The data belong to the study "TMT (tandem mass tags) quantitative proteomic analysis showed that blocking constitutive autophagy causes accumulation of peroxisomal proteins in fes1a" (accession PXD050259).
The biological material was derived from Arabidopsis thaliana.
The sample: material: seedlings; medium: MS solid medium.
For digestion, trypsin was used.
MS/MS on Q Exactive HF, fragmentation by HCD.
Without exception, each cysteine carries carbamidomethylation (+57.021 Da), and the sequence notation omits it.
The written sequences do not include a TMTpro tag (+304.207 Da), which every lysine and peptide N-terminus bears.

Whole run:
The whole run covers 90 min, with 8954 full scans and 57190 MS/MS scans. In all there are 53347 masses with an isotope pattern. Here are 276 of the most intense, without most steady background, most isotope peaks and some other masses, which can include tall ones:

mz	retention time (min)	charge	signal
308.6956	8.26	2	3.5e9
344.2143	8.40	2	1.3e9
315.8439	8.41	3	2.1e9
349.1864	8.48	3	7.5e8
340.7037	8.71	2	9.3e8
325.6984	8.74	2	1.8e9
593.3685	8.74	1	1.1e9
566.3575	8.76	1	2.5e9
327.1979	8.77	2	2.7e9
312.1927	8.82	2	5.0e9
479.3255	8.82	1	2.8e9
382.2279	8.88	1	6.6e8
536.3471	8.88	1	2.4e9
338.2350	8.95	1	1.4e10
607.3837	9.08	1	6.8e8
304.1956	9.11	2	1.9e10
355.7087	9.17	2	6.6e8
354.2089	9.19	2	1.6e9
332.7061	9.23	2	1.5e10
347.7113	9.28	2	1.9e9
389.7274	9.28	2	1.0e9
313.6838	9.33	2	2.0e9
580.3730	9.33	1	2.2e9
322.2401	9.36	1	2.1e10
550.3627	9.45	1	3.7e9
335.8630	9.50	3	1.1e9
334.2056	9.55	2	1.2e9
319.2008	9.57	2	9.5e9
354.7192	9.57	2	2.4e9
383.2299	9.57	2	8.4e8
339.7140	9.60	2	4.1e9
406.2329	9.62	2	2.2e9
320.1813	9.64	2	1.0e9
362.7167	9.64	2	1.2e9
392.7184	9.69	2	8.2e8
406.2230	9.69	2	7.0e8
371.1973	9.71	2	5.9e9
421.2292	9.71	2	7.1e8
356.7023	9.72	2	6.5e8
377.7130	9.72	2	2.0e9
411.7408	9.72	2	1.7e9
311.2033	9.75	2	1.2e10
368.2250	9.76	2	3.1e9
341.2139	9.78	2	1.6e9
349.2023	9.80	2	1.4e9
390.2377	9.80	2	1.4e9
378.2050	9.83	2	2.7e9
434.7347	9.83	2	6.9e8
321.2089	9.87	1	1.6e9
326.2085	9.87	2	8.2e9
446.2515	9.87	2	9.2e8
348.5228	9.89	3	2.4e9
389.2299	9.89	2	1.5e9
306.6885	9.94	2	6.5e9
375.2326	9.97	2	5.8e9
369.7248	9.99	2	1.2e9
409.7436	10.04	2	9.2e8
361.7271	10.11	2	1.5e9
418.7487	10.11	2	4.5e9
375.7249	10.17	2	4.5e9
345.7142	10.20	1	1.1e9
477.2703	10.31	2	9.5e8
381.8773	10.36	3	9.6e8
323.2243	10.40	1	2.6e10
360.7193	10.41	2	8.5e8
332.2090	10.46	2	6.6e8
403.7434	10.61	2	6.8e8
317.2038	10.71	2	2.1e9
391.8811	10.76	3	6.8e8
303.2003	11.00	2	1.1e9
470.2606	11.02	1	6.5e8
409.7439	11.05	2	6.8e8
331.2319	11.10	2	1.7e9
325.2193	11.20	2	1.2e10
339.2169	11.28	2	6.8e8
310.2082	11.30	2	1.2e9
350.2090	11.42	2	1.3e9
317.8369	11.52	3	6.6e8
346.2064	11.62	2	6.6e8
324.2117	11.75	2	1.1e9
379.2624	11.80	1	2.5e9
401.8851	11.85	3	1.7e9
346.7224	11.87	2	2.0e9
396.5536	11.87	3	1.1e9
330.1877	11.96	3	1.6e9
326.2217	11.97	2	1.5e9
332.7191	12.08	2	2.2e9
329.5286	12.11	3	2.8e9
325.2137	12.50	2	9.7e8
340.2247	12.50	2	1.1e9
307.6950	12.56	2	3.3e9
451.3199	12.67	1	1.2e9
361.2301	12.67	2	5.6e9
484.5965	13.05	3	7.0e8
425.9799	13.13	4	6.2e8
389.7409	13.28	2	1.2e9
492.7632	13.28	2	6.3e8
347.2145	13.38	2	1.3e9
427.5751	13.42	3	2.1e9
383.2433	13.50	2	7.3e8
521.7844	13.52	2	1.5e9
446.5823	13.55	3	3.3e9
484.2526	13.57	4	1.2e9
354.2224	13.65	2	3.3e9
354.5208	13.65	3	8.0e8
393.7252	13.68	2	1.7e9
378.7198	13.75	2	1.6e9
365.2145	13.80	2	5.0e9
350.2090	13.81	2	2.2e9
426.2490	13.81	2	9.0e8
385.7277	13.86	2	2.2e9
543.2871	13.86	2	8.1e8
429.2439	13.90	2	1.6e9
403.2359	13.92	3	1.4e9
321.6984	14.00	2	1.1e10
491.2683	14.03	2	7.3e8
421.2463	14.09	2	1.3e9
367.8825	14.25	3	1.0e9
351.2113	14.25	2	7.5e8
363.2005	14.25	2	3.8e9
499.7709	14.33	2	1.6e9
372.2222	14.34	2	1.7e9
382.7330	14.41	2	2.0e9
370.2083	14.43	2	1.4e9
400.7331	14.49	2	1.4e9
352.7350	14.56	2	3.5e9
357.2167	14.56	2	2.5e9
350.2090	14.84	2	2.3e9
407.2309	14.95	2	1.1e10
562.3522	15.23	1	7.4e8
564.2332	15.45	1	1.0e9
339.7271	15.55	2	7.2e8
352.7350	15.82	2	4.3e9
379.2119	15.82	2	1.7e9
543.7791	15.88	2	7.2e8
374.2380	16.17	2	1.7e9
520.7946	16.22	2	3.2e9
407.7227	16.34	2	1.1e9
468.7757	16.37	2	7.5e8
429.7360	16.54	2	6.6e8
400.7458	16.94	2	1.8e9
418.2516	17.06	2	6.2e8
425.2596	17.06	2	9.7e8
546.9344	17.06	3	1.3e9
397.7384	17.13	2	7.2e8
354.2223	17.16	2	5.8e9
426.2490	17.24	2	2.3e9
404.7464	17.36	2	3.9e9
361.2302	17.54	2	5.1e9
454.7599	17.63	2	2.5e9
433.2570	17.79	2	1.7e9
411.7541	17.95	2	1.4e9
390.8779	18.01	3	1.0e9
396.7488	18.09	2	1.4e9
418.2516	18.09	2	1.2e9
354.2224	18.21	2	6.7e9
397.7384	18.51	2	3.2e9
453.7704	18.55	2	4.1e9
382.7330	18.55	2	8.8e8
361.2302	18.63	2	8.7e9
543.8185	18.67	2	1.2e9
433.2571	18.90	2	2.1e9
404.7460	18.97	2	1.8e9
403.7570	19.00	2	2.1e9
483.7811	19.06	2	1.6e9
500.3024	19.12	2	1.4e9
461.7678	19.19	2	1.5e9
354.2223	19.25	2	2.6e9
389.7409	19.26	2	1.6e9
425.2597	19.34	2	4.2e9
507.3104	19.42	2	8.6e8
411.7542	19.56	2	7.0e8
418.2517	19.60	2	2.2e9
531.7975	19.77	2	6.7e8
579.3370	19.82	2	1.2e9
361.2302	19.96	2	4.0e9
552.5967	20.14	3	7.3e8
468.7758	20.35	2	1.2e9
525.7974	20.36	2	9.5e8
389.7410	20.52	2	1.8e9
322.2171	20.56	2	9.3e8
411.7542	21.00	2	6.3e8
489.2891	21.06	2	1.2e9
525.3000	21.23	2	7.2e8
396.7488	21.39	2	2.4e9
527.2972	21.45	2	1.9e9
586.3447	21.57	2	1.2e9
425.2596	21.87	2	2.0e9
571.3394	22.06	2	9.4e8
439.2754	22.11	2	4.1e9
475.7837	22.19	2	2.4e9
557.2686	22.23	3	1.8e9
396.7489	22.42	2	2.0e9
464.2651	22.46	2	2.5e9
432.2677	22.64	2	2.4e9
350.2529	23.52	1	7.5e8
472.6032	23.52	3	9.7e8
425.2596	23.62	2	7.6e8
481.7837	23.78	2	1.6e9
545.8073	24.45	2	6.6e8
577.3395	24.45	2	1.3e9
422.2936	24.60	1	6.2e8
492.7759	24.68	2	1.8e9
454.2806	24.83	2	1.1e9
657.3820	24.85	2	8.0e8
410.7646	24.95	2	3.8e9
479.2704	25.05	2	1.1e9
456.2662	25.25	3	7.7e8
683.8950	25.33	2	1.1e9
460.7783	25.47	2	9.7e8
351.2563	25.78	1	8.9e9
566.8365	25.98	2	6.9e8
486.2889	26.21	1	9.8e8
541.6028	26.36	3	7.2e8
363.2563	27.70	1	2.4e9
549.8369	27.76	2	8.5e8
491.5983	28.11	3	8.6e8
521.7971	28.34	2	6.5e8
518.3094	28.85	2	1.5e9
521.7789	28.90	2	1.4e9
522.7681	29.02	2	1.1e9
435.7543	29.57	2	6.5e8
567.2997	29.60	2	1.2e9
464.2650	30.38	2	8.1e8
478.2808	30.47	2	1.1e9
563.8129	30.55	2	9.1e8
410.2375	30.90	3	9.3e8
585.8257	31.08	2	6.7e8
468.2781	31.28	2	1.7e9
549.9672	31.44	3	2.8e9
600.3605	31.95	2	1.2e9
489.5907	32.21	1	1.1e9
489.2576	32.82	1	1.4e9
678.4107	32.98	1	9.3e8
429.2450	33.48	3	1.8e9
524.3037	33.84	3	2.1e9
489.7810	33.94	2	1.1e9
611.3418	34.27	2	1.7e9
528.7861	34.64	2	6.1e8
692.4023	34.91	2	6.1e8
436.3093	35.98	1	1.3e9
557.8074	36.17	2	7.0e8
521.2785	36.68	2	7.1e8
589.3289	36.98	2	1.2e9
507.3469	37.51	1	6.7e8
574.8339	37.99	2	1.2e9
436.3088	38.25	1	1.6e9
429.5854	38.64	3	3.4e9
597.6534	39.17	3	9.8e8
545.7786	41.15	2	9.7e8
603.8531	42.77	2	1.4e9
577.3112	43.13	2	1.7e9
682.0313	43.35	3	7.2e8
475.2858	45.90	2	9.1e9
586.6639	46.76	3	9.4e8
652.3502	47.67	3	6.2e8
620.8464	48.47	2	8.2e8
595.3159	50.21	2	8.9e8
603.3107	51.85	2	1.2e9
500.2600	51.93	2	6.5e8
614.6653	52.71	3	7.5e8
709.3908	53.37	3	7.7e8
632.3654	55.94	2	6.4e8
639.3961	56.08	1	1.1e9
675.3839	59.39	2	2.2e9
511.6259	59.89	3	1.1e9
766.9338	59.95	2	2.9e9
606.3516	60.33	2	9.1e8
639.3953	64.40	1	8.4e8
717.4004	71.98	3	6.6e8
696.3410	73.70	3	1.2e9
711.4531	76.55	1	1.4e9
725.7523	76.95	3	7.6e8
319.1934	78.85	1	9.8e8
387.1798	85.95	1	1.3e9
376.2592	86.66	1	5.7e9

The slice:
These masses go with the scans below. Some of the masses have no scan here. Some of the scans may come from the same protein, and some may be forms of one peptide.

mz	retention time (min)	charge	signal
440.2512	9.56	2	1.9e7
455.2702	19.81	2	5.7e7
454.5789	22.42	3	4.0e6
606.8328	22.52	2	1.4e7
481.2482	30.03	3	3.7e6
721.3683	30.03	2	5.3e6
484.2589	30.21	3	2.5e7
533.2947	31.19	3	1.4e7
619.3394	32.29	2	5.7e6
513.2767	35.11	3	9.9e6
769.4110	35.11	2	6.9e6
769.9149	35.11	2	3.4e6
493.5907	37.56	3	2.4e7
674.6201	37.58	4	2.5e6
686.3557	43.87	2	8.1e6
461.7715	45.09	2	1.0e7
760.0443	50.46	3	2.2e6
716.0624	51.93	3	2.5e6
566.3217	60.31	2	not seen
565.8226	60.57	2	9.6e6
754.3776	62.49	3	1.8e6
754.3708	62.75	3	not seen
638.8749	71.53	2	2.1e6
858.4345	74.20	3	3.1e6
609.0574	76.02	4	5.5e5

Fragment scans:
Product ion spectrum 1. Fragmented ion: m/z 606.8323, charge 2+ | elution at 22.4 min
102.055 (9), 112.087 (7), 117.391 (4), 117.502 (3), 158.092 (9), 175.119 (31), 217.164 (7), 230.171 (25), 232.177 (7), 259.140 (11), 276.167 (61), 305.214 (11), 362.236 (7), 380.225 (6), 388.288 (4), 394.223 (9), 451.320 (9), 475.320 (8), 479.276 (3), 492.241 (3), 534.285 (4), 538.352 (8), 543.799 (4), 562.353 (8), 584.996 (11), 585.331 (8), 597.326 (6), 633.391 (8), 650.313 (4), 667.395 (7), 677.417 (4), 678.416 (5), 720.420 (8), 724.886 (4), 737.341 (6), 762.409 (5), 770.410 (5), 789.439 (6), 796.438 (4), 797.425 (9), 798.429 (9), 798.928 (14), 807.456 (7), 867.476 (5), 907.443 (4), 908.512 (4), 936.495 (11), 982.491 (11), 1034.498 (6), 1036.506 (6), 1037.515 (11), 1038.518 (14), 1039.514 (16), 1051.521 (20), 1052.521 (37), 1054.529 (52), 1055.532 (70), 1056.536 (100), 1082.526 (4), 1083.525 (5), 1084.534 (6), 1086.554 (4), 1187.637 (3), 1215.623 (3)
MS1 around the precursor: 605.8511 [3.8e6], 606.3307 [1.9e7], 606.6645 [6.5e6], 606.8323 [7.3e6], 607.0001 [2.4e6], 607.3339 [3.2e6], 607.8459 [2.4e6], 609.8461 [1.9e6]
Peak annotations: 276.167 y(2); 175.119 y(1); 936.495 b(7); 259.140 y(2)-NH3; 305.214 whole tag; 158.092 y(1)-NH3; 102.055 immonium E; 475.320 b(2); 633.391 b(4); 562.353 b(3); 720.420 b(5); 362.236 b(1); 112.087 immonium R-NH3; 807.456 b(6); 737.341 y(7); 597.326 precursor-H2O++; 789.439 b(6)-H2O; 650.313 y(6); 492.241 y(4)
Leading candidate: GLSASSETR isolated at M+1
Conf.: 99%
Alternatives: none

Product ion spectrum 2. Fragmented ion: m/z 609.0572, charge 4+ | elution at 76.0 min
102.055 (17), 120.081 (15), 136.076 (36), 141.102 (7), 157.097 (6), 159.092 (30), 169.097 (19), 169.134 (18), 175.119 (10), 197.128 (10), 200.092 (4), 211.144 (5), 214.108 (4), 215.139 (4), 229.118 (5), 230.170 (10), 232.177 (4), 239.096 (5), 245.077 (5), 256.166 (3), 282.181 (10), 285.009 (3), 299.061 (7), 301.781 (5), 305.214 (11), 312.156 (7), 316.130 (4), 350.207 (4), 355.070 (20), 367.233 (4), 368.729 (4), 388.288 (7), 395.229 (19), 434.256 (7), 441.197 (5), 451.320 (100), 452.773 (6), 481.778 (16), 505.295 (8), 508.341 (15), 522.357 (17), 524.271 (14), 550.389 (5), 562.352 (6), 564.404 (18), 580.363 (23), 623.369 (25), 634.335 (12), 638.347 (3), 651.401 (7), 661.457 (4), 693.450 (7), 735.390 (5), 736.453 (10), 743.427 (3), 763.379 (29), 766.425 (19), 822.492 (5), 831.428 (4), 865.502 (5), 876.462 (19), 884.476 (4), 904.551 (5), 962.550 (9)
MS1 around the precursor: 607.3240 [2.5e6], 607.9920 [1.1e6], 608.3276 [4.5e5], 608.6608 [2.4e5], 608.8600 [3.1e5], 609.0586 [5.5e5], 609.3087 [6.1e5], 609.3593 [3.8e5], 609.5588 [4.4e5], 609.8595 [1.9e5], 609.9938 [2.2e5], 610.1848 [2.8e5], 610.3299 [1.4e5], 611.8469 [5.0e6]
Peak annotations: 451.320 y(1); 136.076 immonium Y; 159.092 immonium W; 763.379 b(4); 580.363 y(2); 876.462 b(5); 102.055 immonium E; 634.335 b(3); 305.214 whole tag; 505.295 b(2); 434.256 b(1); 562.352 y(2)-H2O; 743.427 y(3)
Leading candidate: EAEELWEQAADNYEK
Conf.: 99%
Alternatives: none

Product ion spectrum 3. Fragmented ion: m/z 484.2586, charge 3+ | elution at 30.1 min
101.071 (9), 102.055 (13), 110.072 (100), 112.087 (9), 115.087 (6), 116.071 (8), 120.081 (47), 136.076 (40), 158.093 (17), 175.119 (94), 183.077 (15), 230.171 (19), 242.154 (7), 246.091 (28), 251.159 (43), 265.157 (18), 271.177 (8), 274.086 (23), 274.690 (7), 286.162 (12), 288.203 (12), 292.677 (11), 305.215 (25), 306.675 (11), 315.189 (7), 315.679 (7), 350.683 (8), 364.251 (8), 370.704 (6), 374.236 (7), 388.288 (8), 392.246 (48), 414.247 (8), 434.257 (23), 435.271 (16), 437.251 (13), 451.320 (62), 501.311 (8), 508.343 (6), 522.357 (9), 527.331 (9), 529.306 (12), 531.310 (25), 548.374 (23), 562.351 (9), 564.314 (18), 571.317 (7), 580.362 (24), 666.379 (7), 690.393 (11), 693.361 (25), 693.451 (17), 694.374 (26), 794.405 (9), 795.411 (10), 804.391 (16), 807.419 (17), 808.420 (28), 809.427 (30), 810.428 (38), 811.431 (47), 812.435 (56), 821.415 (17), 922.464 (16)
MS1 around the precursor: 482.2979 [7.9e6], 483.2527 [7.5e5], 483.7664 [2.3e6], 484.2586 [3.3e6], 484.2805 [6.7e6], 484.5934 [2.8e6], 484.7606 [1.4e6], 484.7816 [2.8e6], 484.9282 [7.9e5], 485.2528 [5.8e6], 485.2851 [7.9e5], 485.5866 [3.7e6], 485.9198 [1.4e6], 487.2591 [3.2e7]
Peak annotations: 110.072 immonium H; 175.119 y(1); 392.246 b(1); 120.081 immonium F; 305.215 whole tag; 693.361 y(5); 564.314 y(4); 265.157 b(2)++; 821.415 y(6); 158.093 y(1)-NH3; 435.271 y(3); 922.464 y(7); 804.391 y(6)-NH3; 102.055 immonium E; 529.306 b(2); 288.203 y(2); 306.675 b(3)-H2O++; 101.071 immonium Q; 112.087 immonium R-NH3; 501.311 a(2); 271.177 y(2)-NH3; 364.251 a(1); 315.679 b(3)++; 370.704 b(4)-H2O++
Leading candidate: SHTQEEFIR
Conf.: 99%
Alternatives: none

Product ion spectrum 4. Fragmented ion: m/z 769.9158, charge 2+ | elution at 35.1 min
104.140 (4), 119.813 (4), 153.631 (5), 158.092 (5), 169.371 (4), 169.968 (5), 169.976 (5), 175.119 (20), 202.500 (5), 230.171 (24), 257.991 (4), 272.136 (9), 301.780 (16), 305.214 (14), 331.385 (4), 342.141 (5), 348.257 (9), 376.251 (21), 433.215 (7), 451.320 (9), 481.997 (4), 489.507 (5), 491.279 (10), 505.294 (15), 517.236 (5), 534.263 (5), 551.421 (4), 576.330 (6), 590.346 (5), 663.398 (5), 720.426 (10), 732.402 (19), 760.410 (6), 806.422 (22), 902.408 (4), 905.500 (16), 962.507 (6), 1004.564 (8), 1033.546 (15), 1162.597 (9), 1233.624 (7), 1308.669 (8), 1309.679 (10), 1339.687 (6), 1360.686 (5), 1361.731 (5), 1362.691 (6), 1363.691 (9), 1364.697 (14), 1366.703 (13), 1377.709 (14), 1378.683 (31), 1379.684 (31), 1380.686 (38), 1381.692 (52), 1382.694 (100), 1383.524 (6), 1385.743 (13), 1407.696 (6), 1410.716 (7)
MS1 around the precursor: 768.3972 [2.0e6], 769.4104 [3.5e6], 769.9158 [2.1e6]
Peak annotations: 806.422 b(5); 376.251 b(1); 175.119 y(1); 732.402 y(7); 905.500 b(6); 505.294 b(2); 1364.697 b(11) 13C; 305.214 whole tag; 1363.691 b(11); 272.136 y(2)-NH3; 348.257 a(1); 1004.564 b(7); 433.215 y(4); 576.330 b(3); 760.410 precursor-H2O++; 534.263 y(5); 517.236 y(5)-NH3; 158.092 y(1)-NH3
Leading candidate: AEATEVVTGSNR isolated at M+1
Conf.: 99%
Alternatives: none

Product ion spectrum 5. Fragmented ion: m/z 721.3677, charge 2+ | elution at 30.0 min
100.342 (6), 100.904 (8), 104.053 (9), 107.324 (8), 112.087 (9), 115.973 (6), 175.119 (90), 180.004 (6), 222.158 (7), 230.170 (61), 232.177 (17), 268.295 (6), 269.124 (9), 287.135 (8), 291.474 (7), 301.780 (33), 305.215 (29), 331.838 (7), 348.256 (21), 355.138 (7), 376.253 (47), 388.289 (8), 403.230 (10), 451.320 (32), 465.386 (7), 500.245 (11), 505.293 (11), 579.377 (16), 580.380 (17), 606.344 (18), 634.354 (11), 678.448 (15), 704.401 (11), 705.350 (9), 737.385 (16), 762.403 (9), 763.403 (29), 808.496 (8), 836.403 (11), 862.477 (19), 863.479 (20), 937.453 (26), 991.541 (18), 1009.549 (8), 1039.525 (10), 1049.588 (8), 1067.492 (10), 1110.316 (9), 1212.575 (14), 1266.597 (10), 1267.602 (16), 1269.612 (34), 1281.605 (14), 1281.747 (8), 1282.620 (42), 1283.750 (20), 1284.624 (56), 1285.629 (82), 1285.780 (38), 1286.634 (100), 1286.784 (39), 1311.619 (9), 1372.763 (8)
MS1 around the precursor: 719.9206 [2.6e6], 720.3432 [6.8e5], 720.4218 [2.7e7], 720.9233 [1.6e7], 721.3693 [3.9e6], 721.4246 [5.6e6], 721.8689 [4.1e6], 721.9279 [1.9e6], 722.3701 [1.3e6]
Peak annotations: 175.119 y(1); 376.253 b(1); 305.215 whole tag; 937.453 y(8); 348.256 a(1); 606.344 b(3); 1267.602 b(9); 737.385 b(4); 836.403 y(7); 505.293 b(2); 500.245 y(4)-NH3; 1039.525 b(7); 403.230 y(3); 112.087 immonium R-NH3; 104.053 immonium M; 705.350 y(6); 287.135 y(2)-NH3
Leading candidate: AETMSTNVER
Conf.: 99%
Alternatives: none

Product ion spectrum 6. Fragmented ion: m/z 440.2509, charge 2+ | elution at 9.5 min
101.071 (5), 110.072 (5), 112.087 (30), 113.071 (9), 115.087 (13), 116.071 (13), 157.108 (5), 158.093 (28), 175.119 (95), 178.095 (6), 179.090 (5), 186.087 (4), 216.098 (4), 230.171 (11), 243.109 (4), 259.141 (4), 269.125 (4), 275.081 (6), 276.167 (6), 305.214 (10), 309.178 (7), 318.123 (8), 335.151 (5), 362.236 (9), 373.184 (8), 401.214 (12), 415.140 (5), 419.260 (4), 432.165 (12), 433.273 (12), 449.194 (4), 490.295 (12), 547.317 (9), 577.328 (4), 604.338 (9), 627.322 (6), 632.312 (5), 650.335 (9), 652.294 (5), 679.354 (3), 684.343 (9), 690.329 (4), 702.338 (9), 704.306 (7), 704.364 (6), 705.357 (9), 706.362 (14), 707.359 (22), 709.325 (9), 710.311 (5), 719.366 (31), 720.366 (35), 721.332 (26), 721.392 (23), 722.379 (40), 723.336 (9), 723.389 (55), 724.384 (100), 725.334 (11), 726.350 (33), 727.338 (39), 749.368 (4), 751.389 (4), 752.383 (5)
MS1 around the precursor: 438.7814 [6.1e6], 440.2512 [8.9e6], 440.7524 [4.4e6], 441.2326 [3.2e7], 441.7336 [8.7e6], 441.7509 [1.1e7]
Peak annotations: none
Leading candidate: not identified

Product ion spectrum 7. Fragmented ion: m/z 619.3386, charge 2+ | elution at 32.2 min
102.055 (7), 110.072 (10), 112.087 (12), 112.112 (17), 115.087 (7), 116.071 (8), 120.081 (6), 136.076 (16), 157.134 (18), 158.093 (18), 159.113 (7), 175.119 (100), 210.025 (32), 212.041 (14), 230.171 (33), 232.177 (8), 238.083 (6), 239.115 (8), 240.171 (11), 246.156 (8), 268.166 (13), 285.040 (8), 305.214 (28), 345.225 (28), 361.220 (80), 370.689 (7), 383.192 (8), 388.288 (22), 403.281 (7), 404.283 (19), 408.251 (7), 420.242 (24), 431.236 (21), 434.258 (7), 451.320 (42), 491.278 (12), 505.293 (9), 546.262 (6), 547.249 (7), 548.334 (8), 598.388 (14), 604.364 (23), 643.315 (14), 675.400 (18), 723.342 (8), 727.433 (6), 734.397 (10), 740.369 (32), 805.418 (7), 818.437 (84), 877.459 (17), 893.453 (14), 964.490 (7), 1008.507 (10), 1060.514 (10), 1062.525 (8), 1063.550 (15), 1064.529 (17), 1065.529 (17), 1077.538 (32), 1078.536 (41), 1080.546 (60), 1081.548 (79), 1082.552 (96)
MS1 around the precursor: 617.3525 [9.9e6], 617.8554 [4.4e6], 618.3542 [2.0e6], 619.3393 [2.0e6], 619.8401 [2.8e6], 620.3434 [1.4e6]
Peak annotations: 175.119 y(1); 818.437 y(8); 361.220 y(3); 305.214 whole tag; 420.242 b(1); 604.364 b(3); 158.093 y(1)-NH3; 675.400 b(4); 877.459 b(6); 1063.550 b(8); 491.278 b(2); 112.087 immonium R-NH3; 964.490 b(7)
Leading candidate: DALASDSVR
Conf.: 99%
Alternatives: none

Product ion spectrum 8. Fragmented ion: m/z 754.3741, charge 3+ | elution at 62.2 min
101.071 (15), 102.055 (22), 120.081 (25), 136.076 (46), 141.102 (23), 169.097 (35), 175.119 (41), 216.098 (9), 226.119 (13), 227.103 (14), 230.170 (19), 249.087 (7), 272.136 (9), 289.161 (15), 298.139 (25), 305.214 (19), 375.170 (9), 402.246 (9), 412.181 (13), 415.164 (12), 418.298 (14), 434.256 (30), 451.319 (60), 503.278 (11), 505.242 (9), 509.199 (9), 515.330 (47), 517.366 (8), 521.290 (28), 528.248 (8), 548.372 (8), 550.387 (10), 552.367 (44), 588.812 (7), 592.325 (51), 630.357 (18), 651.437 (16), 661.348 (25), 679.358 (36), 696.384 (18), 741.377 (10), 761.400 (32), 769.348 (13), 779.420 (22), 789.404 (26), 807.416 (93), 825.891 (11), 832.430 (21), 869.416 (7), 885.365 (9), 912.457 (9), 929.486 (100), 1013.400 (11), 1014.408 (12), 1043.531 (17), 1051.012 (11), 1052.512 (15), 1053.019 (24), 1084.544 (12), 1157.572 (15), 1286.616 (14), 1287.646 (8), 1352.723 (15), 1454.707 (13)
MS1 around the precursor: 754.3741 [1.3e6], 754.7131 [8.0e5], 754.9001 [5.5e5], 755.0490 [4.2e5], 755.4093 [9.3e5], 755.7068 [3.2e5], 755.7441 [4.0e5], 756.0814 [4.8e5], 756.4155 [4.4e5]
Peak annotations: 929.486 y(8); 807.416 b(5); 592.325 b(3); 515.330 y(4); 175.119 y(1); 679.358 b(4); 169.097 int(PA); 761.400 y(6); 434.256 b(1); 521.290 b(2); 789.404 b(5)-H2O; 661.348 b(4)-H2O; 298.139 int(PAE); 141.102 int(PA-CO); 102.055 immonium E; 779.420 a(5); 832.430 y(7); 305.214 whole tag; 630.357 y(5); 1043.531 y(9); 289.161 y(2); 101.071 immonium Q; 1157.572 y(10); 1286.616 y(11); 226.119 int(QP); 1454.707 y(13); 412.181 int(PAEN); 415.164 int(PAMD); 503.278 b(2)-H2O; 402.246 y(3); 912.457 y(8)-NH3; 216.098 int(SQ); 272.136 y(2)-NH3; 528.248 int(PAMDL)
Leading candidate: ESASQPAENNPAMDLINR
Conf.: 99%
Alternatives: none

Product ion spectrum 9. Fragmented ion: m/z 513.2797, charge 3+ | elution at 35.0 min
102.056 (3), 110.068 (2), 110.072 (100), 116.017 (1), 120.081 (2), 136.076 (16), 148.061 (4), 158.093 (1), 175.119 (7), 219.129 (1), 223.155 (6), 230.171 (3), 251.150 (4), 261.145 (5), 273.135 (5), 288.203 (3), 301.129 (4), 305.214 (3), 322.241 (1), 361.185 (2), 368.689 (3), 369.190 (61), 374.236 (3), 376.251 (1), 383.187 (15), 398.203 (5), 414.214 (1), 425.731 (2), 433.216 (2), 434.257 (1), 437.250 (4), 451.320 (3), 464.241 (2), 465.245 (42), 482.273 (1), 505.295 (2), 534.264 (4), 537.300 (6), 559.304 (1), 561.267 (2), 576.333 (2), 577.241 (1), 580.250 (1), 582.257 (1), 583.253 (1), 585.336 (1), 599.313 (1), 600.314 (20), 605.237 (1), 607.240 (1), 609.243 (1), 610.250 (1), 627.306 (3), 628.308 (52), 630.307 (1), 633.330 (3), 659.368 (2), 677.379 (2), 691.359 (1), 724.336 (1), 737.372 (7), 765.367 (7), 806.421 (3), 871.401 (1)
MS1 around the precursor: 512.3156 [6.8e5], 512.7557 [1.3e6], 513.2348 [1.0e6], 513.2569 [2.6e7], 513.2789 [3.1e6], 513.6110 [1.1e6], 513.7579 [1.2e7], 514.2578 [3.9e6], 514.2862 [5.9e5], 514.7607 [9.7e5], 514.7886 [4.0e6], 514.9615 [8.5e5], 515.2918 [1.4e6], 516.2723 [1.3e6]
Peak annotations: 175.119 y(1); 534.264 y(5); 806.421 b(5); 305.214 whole tag; 102.056 immonium E; 633.330 y(6); 576.333 b(3); 433.216 y(4); 505.295 b(2); 677.379 b(4); 659.368 b(4)-H2O; 158.093 y(1)-NH3; 376.251 b(1)
Leading candidate: AEATEVVTGSNR
Conf.: 90%
Alternatives: none

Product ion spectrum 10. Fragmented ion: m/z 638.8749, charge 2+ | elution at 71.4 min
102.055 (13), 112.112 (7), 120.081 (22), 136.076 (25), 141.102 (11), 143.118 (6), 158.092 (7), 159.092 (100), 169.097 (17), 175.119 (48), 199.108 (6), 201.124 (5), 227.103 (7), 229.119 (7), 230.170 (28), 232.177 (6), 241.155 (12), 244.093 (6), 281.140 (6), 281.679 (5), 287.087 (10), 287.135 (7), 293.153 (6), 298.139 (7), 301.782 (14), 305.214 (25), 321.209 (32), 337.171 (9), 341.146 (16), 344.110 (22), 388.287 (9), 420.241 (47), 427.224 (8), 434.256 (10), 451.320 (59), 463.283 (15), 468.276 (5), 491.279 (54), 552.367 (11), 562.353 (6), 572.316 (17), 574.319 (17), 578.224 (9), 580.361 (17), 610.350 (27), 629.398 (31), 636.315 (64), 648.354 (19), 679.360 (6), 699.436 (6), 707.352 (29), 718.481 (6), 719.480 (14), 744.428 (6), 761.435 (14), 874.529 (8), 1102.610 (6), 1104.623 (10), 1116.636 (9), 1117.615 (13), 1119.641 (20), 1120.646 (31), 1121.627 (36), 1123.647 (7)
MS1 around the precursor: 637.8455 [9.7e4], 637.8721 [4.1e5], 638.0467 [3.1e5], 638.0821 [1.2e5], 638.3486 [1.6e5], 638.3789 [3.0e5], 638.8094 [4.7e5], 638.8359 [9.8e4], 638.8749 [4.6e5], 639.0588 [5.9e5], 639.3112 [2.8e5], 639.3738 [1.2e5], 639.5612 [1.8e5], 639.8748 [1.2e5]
Peak annotations: 175.119 y(1); 629.398 y(5); 305.214 whole tag; 648.354 b(3); 761.435 b(4); 102.055 immonium E; 874.529 b(5); 287.135 y(2)-NH3; 158.092 y(1)-NH3; 744.428 y(6)
Leading candidate: VEDLLVER
Conf.: 90%
Alternatives: none

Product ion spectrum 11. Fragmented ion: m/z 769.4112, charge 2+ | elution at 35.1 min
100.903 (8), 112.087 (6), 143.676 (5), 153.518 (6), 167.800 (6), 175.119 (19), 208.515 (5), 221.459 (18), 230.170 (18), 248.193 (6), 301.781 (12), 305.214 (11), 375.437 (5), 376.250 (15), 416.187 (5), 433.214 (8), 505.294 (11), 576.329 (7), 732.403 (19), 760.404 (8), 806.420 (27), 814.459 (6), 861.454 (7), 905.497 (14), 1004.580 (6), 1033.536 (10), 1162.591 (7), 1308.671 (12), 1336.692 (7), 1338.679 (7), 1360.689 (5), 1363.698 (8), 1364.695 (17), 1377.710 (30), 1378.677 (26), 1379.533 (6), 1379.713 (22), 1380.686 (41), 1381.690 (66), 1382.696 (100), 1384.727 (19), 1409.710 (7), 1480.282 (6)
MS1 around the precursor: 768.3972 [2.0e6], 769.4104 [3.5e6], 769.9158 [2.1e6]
Same neutral mass as scan 9, at another charge and at about the same time. Shared peaks include scan 9's b(1), b(2), b(3), b(5), y(1) and y(4).
Peak annotations: 806.420 b(5); 175.119 y(1); 732.403 y(7); 376.250 b(1); 905.497 b(6); 305.214 whole tag; 505.294 b(2); 1033.536 y(10); 433.214 y(4); 1363.698 b(11); 760.404 precursor-H2O++; 576.329 b(3); 1162.591 y(11); 861.454 y(8); 112.087 immonium R-NH3; 416.187 y(4)-NH3
Leading candidate: AEATEVVTGSNR
Conf.: 99%
Alternatives: none

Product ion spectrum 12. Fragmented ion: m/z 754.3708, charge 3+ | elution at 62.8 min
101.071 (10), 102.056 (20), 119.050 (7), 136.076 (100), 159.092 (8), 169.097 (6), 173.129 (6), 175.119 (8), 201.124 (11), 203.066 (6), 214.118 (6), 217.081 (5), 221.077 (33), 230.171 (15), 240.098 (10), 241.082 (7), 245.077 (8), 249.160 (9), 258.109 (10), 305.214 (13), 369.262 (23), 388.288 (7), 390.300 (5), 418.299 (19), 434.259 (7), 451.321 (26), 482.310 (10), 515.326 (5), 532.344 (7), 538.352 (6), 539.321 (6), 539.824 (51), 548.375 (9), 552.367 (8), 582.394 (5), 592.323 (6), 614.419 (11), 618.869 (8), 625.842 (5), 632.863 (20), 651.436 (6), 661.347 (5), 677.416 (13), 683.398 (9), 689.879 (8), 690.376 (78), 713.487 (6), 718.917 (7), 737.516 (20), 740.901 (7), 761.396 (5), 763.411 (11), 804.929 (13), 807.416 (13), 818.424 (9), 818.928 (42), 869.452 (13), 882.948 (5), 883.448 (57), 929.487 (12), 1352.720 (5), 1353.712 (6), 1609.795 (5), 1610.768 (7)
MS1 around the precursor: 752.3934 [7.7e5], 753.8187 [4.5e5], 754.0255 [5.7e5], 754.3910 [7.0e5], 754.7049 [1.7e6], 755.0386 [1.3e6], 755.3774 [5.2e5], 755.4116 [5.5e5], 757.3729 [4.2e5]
The same precursor as scan 8. The peaks in common include that scan's b(1), b(3), b(5), y(1), y(4), y(6) and y(8).
Peak annotations: 102.056 immonium E; 305.214 whole tag; 807.416 b(5); 929.487 y(8); 101.071 immonium Q; 175.119 y(1); 434.259 b(1); 592.323 b(3); 661.347 b(4)-H2O; 761.396 y(6); 515.326 y(4)
Leading candidate: ESASQPAENNPAMDLINR
Conf.: 90%
Alternatives: none

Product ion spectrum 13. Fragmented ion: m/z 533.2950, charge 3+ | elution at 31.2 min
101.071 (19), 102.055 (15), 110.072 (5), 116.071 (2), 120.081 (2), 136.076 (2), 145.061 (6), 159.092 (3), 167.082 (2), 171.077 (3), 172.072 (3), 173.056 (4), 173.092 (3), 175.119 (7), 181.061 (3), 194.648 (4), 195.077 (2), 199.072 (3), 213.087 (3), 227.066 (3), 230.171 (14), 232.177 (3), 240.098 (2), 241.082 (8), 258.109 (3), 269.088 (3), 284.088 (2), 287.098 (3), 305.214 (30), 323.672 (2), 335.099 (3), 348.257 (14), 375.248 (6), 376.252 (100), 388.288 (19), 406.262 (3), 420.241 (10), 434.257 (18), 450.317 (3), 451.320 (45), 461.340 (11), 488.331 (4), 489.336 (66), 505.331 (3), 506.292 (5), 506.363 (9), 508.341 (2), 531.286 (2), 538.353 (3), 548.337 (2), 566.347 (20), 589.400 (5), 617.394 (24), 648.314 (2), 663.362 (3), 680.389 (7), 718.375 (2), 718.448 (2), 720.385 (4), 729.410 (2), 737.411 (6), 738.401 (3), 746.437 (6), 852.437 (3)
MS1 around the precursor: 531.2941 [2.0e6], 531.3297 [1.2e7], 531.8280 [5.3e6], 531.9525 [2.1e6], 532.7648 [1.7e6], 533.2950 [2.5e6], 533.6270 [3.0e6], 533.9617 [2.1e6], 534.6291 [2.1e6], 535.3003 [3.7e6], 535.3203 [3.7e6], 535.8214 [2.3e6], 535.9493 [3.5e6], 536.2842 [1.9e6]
Peak annotations: 376.252 b(1); 489.336 b(2); 451.320 y(1); 305.214 whole tag; 617.394 b(3); 566.347 y(2); 101.071 immonium Q; 102.055 immonium E; 348.257 a(1); 461.340 a(2); 680.389 y(3); 746.437 b(4); 145.061 int(N[Deamidated]G-CO); 737.411 y(4); 589.400 a(3); 720.385 y(4)-NH3; 173.056 int(N[Deamidated]G); 663.362 y(3)-NH3; 852.437 y(5); 258.109 int(QE); 287.098 int(N[Deamidated]GN); 172.072 int(GN); 240.098 int(QE-H2O); 548.337 y(2)-H2O; 729.410 b(4)-NH3
Leading candidate: AIQEN[Deamidated]GNDK
Conf.: 99%
Alternatives: none

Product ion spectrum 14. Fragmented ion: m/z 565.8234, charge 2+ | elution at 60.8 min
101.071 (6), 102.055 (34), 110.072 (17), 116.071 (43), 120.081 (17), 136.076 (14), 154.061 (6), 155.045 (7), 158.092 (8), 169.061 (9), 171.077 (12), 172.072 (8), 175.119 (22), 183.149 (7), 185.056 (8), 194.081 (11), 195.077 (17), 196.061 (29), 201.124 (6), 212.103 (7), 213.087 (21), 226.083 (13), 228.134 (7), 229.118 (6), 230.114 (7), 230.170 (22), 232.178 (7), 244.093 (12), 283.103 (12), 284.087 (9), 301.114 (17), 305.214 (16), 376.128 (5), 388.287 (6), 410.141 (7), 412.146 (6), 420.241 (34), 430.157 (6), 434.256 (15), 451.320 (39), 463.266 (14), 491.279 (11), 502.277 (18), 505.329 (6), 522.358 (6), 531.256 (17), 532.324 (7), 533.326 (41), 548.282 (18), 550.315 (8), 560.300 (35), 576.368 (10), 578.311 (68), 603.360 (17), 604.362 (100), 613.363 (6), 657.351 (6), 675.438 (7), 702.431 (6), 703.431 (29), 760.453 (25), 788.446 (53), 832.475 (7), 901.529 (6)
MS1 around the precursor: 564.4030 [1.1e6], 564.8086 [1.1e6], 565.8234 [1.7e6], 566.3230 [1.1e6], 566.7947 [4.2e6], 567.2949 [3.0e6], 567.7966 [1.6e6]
Peak annotations: 578.311 b(3); 788.446 b(5); 116.071 y(1); 560.300 b(3)-H2O; 102.055 immonium E; 760.453 a(5); 213.087 y(2)-NH3; 305.214 whole tag; 434.256 b(1); 491.279 b(2); 550.315 a(3); 212.103 y(2)-H2O; 230.114 y(2); 657.351 b(4)-H2O; 901.529 b(6)
Leading candidate: EGSPLLNP
Conf.: 99%
Alternatives: none

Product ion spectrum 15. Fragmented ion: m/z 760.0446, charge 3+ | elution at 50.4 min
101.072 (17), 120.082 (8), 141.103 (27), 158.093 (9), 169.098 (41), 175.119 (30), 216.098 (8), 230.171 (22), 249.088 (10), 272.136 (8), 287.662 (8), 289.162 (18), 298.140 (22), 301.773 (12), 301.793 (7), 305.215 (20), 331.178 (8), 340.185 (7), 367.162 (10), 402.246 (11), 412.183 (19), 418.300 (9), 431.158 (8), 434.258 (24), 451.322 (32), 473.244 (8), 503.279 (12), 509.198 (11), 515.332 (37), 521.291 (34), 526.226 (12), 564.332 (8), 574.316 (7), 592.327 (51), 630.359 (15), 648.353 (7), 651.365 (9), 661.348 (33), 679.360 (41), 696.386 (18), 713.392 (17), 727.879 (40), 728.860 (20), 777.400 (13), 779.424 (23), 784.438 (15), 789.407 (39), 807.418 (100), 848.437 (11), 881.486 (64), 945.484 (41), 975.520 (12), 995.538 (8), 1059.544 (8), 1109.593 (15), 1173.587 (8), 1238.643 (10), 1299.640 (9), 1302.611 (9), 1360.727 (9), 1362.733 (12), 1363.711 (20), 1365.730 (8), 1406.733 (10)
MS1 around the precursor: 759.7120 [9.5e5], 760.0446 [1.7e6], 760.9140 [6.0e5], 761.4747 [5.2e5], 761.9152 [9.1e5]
Peak annotations: 807.418 b(5); 881.486 y(8)-CH4SO; 592.327 b(3); 169.098 int(PA); 679.360 b(4); 945.484 y(8); 789.407 b(5)-H2O; 515.332 y(4); 521.291 b(2); 661.348 b(4)-H2O; 175.119 y(1); 141.103 int(PA-CO); 434.258 b(1); 779.424 a(5); 298.140 int(PAE); 305.215 whole tag; 412.183 int(PAEN); 289.162 y(2); 101.072 immonium Q; 713.392 y(6)-CH4SO; 630.359 y(5); 784.438 y(7)-CH4SO; 777.400 y(6); 526.226 int(PAENN); 503.279 b(2)-H2O; 975.520 b(7); 848.437 y(7); 402.246 y(3); 651.365 a(4); 1302.611 y(11); 158.093 y(1)-NH3; 216.098 int(SQ); 564.332 a(3); 431.158 int(PAM[Oxidation]D); 473.244 y(8)++; 1173.587 y(10); 272.136 y(2)-NH3; 574.316 b(3)-H2O
Leading candidate: ESASQPAENNPAM[Oxidation]DLINR isolated at M+1
Conf.: 99%
Alternatives: none

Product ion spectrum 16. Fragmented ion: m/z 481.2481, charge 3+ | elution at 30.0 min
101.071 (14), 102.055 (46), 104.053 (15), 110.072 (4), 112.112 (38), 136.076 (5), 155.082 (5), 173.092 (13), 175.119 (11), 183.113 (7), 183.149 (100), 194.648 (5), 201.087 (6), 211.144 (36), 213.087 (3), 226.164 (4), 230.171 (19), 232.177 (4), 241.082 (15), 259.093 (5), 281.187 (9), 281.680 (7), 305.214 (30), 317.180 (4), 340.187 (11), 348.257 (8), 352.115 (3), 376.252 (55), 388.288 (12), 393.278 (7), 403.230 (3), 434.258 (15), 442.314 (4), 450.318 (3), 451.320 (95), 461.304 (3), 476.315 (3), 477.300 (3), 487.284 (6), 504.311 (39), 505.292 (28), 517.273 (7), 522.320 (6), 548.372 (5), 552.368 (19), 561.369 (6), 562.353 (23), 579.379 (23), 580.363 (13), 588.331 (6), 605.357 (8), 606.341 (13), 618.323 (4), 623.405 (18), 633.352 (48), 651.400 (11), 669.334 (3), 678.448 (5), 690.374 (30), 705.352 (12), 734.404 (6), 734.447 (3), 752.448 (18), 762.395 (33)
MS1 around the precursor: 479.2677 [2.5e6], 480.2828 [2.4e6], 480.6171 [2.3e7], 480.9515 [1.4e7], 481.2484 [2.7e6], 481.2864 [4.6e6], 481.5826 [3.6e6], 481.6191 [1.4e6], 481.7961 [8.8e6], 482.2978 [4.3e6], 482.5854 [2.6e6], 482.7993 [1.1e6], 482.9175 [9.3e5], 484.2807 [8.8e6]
The same neutral mass as scan 5, at another charge and at about the same time. Shared peaks include that scan's b(1), b(2), b(3), y(1), y(3) and y(6).
Peak annotations: 376.252 b(1); 102.055 immonium E; 305.214 whole tag; 505.292 b(2); 104.053 immonium M; 606.341 b(3); 705.352 y(6); 175.119 y(1); 348.257 a(1); 517.273 y(4); 487.284 b(2)-H2O; 588.331 b(3)-H2O; 618.323 y(5); 477.300 a(2); 403.230 y(3)
Leading candidate: AETMSTNVER
Conf.: 99%
Alternatives: none

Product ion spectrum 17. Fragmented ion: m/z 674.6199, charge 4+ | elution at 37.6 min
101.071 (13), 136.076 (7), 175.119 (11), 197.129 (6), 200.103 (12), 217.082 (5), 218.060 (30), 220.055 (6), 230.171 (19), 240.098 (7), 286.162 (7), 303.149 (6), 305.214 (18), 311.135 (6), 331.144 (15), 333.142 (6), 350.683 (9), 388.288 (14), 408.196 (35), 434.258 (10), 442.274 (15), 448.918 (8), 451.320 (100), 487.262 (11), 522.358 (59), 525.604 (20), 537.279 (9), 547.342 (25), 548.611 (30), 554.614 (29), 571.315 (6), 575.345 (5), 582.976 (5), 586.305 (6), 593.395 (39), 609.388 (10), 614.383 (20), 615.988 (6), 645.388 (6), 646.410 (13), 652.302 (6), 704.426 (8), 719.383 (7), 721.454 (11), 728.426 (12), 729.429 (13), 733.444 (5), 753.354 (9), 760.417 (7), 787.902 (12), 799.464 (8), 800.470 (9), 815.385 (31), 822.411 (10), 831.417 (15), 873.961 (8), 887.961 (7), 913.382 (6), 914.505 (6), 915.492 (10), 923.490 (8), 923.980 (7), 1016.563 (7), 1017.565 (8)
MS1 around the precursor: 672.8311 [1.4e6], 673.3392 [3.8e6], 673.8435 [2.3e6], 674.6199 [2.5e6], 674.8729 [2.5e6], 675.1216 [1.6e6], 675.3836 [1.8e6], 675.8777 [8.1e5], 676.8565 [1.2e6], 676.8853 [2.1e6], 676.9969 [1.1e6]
Peak annotations: 451.320 y(1); 522.358 y(2); 593.395 y(3); 408.196 b(4)++; 815.385 b(4); 554.614 b(9)+++; 525.604 b(8)+++; 305.214 whole tag; 442.274 b(1); 831.417 b(9)++; 101.071 immonium Q; 200.103 int(AQ); 787.902 b(8)++; 487.262 b(7)+++; 721.454 y(4); 822.411 b(9)-H2O++; 350.683 b(3)++; 704.426 y(4)-NH3; 448.918 b(6)+++; 286.162 b(2)++; 760.417 int(DPKD); 887.961 b(10)++; 571.315 b(2); 615.988 b(11)+++; 645.388 int(DPK)
Leading candidate: HEEDPKDDSIAQQAAK isolated at M+1
Conf.: 99%
Alternatives: none

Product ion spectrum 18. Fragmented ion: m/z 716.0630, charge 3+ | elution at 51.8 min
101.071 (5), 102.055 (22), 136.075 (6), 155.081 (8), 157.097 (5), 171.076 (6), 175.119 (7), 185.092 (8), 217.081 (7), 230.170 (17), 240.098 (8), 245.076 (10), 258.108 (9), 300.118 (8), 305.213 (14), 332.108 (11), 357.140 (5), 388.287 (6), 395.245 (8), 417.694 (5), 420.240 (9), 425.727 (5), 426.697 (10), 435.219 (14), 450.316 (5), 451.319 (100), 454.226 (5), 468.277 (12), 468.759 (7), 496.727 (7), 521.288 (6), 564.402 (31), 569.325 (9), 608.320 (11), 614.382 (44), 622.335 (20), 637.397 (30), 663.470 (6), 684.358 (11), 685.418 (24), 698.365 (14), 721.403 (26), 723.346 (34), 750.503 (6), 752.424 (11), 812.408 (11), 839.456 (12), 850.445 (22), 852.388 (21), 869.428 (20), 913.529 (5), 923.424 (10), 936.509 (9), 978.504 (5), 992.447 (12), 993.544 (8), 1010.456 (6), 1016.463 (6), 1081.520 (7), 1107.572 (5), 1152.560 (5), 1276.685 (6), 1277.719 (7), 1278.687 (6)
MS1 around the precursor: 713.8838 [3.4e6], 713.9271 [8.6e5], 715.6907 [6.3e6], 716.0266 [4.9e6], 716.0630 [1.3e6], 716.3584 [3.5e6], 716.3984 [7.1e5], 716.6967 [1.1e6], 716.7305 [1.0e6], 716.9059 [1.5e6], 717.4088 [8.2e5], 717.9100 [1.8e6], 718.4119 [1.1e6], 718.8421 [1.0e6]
Peak annotations: 451.319 y(1); 564.402 y(2); 721.403 b(4); 102.055 immonium E; 850.445 b(5); 622.335 b(3); 305.213 whole tag; 663.470 y(3); 750.503 y(4); 101.071 immonium Q; 978.504 b(6)
Leading candidate: STEVEQESTTSVLK
Conf.: 99%
Alternatives: none
Probably mixed in: DTSDEASAAGPSDWK [z=3] - 521.288 b(2); 608.320 b(3); 637.397 y(2); 723.346 b(4); 752.424 y(3); 839.456 y(4); 852.388 b(5); 923.424 b(6); 936.509 y(5); 1010.456 b(7)

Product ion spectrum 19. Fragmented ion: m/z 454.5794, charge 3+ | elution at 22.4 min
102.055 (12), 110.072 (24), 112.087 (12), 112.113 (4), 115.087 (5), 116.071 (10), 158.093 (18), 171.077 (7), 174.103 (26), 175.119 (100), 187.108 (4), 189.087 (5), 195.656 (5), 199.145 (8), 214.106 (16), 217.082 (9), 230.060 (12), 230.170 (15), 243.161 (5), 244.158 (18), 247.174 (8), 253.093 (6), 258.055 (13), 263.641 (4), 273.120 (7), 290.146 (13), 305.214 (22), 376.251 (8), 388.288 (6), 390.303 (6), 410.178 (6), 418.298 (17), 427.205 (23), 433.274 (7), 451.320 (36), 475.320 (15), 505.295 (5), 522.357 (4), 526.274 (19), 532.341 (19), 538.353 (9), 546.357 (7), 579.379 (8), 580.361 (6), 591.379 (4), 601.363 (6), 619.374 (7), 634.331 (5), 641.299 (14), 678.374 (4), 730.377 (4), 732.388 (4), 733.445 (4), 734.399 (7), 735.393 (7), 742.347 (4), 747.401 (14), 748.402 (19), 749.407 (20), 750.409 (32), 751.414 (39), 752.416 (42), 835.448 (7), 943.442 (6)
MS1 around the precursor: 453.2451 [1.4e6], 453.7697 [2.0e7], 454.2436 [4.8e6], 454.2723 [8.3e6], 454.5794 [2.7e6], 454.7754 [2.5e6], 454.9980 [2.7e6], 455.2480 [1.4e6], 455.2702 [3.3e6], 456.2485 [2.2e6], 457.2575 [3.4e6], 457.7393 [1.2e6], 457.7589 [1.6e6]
Peak annotations: 175.119 y(1); 110.072 immonium H; 427.205 y(3); 305.214 whole tag; 532.341 b(3); 526.274 y(4); 158.093 y(1)-NH3; 418.298 b(1); 214.106 y(3)++; 475.320 b(2); 641.299 y(5); 290.146 y(2); 112.087 immonium R-NH3; 273.120 y(2)-NH3; 619.374 b(4); 835.448 b(6); 390.303 a(1); 601.363 b(4)-H2O; 410.178 y(3)-NH3; 742.347 y(6); 591.379 a(4); 263.641 y(4)++
Leading candidate: LGGSTDVHDR isolated at M+1
Conf.: 99%
Alternatives: none

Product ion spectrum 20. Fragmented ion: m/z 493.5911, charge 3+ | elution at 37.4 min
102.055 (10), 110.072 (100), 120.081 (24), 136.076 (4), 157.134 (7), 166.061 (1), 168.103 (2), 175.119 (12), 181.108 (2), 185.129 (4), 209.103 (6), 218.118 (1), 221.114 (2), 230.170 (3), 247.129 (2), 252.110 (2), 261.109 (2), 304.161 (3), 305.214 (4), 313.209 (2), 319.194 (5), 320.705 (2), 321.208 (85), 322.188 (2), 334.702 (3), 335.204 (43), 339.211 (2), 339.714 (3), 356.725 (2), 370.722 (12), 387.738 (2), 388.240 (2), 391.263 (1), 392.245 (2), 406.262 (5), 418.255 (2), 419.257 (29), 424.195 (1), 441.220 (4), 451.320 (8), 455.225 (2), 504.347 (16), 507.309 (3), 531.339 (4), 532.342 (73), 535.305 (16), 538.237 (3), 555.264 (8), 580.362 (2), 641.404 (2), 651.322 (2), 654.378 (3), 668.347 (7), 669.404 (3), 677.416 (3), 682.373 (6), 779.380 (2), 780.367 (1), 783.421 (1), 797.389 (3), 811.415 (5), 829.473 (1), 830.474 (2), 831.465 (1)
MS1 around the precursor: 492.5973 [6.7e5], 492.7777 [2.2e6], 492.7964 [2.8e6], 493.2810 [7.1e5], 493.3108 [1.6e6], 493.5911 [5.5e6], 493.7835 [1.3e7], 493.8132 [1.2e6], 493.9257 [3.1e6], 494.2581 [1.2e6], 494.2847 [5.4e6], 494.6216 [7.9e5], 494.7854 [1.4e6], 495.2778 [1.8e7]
Peak annotations: 110.072 immonium H; 120.081 immonium F; 535.305 b(2); 175.119 y(1); 102.055 immonium E; 555.264 y(4); 668.347 y(5); 682.373 b(3); 406.262 b(1); 811.415 b(4); 305.214 whole tag; 441.220 y(3); 797.389 y(6); 538.237 y(4)-NH3; 654.378 a(3); 304.161 y(2); 507.309 a(2); 221.114 y(3)++; 779.380 y(6)-H2O; 651.322 y(5)-NH3; 424.195 y(3)-NH3; 783.421 a(4); 780.367 y(6)-NH3
Leading candidate: TEFELNHER
Conf.: 99%
Alternatives: none

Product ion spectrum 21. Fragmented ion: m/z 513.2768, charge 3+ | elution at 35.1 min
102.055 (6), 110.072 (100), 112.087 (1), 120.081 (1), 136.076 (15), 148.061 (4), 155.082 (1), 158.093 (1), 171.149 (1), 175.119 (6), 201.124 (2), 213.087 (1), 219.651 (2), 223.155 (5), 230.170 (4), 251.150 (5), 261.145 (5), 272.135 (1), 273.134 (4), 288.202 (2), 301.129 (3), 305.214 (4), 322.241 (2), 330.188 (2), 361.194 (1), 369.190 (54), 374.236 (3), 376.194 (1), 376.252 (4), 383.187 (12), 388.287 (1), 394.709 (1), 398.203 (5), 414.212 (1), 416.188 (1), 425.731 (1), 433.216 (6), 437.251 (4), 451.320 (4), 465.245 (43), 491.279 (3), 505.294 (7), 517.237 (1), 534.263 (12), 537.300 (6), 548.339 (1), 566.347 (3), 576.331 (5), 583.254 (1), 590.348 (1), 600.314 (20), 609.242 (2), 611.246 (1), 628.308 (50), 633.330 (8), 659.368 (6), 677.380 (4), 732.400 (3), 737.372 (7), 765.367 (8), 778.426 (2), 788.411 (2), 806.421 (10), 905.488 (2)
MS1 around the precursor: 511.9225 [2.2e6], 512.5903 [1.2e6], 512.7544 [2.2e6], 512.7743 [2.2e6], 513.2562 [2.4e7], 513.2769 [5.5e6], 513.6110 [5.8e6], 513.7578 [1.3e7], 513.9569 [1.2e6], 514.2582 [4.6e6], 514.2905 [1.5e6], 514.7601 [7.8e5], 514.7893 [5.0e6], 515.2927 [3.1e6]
Same neutral mass as scan 11, in a different charge state and at about the same time. Recurring here: that scan's b(1), b(2), b(3), b(5), b(6), y(1), y(4) and y(7).
Peak annotations: 534.263 y(5); 806.421 b(5); 633.330 y(6); 505.294 b(2); 433.216 y(4); 102.055 immonium E; 175.119 y(1); 659.368 b(4)-H2O; 576.331 b(3); 376.252 b(1); 305.214 whole tag; 677.380 b(4); 732.400 y(7); 788.411 b(5)-H2O; 905.488 b(6); 778.426 a(5); 158.093 y(1)-NH3; 112.087 immonium R-NH3; 272.135 y(2)-NH3; 416.188 y(4)-NH3; 517.237 y(5)-NH3; 376.194 y(3); 548.339 a(3)
Leading candidate: AEATEVVTGSNR
Conf.: 99%
Alternatives: none

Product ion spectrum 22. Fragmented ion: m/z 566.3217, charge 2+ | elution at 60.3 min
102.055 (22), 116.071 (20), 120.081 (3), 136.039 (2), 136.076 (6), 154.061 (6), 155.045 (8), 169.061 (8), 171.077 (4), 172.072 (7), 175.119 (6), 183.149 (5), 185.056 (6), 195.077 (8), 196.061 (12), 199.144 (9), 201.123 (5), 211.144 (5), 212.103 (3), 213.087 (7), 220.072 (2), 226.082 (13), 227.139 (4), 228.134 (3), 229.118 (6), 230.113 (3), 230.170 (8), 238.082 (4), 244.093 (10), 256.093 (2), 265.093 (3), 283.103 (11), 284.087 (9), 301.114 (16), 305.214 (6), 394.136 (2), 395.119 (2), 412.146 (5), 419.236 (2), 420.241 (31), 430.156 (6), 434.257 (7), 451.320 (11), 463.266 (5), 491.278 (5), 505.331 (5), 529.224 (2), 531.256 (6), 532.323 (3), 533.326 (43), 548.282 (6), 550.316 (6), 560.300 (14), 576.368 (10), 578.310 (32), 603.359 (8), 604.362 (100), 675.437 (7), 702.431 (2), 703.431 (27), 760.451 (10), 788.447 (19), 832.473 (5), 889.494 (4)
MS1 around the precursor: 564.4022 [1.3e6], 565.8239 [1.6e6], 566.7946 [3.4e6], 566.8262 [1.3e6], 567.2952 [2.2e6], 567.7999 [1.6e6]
Peak annotations: 578.310 b(3); 102.055 immonium E; 116.071 y(1); 788.447 b(5); 560.300 b(3)-H2O; 760.451 a(5); 213.087 y(2)-NH3; 434.257 b(1); 305.214 whole tag; 550.316 a(3); 491.278 b(2); 230.113 y(2); 212.103 y(2)-H2O
Leading candidate: EGSPLLNP isolated at M+1
Conf.: 99%
Alternatives: none

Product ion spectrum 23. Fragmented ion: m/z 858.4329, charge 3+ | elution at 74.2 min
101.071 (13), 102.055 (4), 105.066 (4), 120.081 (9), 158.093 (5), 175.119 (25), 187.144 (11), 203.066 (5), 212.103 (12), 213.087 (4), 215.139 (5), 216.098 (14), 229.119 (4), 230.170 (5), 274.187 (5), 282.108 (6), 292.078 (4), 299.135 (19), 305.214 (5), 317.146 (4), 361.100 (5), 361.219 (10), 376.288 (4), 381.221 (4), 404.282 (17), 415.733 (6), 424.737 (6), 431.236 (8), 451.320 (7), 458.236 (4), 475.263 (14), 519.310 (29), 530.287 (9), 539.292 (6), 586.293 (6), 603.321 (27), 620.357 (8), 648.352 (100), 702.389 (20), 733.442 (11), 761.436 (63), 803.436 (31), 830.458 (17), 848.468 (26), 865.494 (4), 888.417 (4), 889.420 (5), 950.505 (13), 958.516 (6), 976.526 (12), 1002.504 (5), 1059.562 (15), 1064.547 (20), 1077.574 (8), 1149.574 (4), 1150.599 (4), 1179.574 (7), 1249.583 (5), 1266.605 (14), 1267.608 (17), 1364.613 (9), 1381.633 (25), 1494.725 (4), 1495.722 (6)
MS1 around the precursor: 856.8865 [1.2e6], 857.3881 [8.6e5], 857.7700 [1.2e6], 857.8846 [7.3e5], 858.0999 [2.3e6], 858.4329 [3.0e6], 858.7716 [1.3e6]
Peak annotations: 648.352 b(3); 761.436 b(4); 803.436 y(7); 519.310 b(2); 603.321 y(5); 848.468 b(5); 175.119 y(1); 1381.633 y(12); 702.389 y(6); 1064.547 y(9); 299.135 int(SQT-H2O); 830.458 b(5)-H2O; 404.282 b(1); 1267.608 y(11) 13C; 1059.562 b(7)-H2O; 1266.605 y(11); 475.263 y(4); 216.098 int(SQ); 950.505 y(8); 101.071 immonium Q; 976.526 b(6); 187.144 int(TI-CO); 733.442 a(4); 361.219 y(3); 120.081 immonium F; 1364.613 y(12)-NH3; 1077.574 b(7); 620.357 a(3); 1179.574 y(10); 958.516 b(6)-H2O; 1495.722 y(13) 13C; 586.293 y(5)-NH3; 274.187 y(2); 203.066 int(DS); 305.214 whole tag; 215.139 int(TI); 158.093 y(1)-NH3; 1249.583 y(11)-NH3; 1494.725 y(13); 458.236 y(4)-NH3; 102.055 immonium E; 376.288 a(1); 317.146 int(SQT); 229.119 int(ID)
Leading candidate: VDEISQTIDSDNFTVQNSVR isolated at M+2
Conf.: 99%
Alternatives: none

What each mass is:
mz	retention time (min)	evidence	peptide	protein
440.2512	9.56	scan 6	unknown	-
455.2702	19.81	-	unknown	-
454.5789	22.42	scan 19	LGGSTDVHDR isolated at M+1	BIG
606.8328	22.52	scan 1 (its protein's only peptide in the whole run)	GLSASSETR isolated at M+1	PAP2 (rests on one peptide)
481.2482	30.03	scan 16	AETMSTNVER	HLB1
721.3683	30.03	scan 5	AETMSTNVER	HLB1
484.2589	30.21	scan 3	SHTQEEFIR	BIG
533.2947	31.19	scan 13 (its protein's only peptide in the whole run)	AIQEN[Deamidated]GNDK	UMK3 (rests on one peptide)
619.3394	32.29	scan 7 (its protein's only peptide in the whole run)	DALASDSVR	F3L24.22 (rests on one peptide)
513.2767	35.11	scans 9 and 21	AEATEVVTGSNR	BIG
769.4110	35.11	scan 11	AEATEVVTGSNR	BIG
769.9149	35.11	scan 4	AEATEVVTGSNR isolated at M+1	BIG
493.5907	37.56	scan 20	TEFELNHER	HLB1
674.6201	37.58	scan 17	HEEDPKDDSIAQQAAK isolated at M+1	BIG
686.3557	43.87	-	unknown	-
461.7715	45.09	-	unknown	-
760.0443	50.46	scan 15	ESASQPAENNPAM[Oxidation]DLINR isolated at M+1	HLB1
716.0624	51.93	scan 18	STEVEQESTTSVLK	HLB1
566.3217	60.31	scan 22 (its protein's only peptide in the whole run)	EGSPLLNP isolated at M+1	PAP2 (rests on one peptide)
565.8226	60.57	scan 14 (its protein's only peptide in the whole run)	EGSPLLNP	PAP2 (rests on one peptide)
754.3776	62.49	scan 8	ESASQPAENNPAMDLINR	HLB1
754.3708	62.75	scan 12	ESASQPAENNPAMDLINR	HLB1
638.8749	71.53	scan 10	VEDLLVER	BIG
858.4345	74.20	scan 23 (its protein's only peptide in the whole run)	VDEISQTIDSDNFTVQNSVR isolated at M+2	PAP2 (rests on one peptide)
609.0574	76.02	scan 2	EAEELWEQAADNYEK	HLB1

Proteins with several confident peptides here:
- Scans 1, 14, 22 and 23: 3 peptides of Probable plastid-lipid-associated protein 2, chloroplastic (PAP2, O49629). These scans cover residues 100-108, 162-181 and 303-310 of its 310 residues.
- Scans 2, 5, 8, 12, 15, 16, 18 and 20: 5 peptides of Protein HLB1 (HLB1, Q9FHY8). These scans cover residues 123-136, 173-190, 293-307, 454-462 and 482-491 of its 565 residues.
- Scans 3, 4, 9, 10, 11, 17, 19 and 21: 5 peptides of Auxin transport protein BIG (BIG, Q9SRU2). These scans cover residues 892-899, 2845-2854, 3145-3156, 4166-4174 and 4488-4503 of its 5098 residues.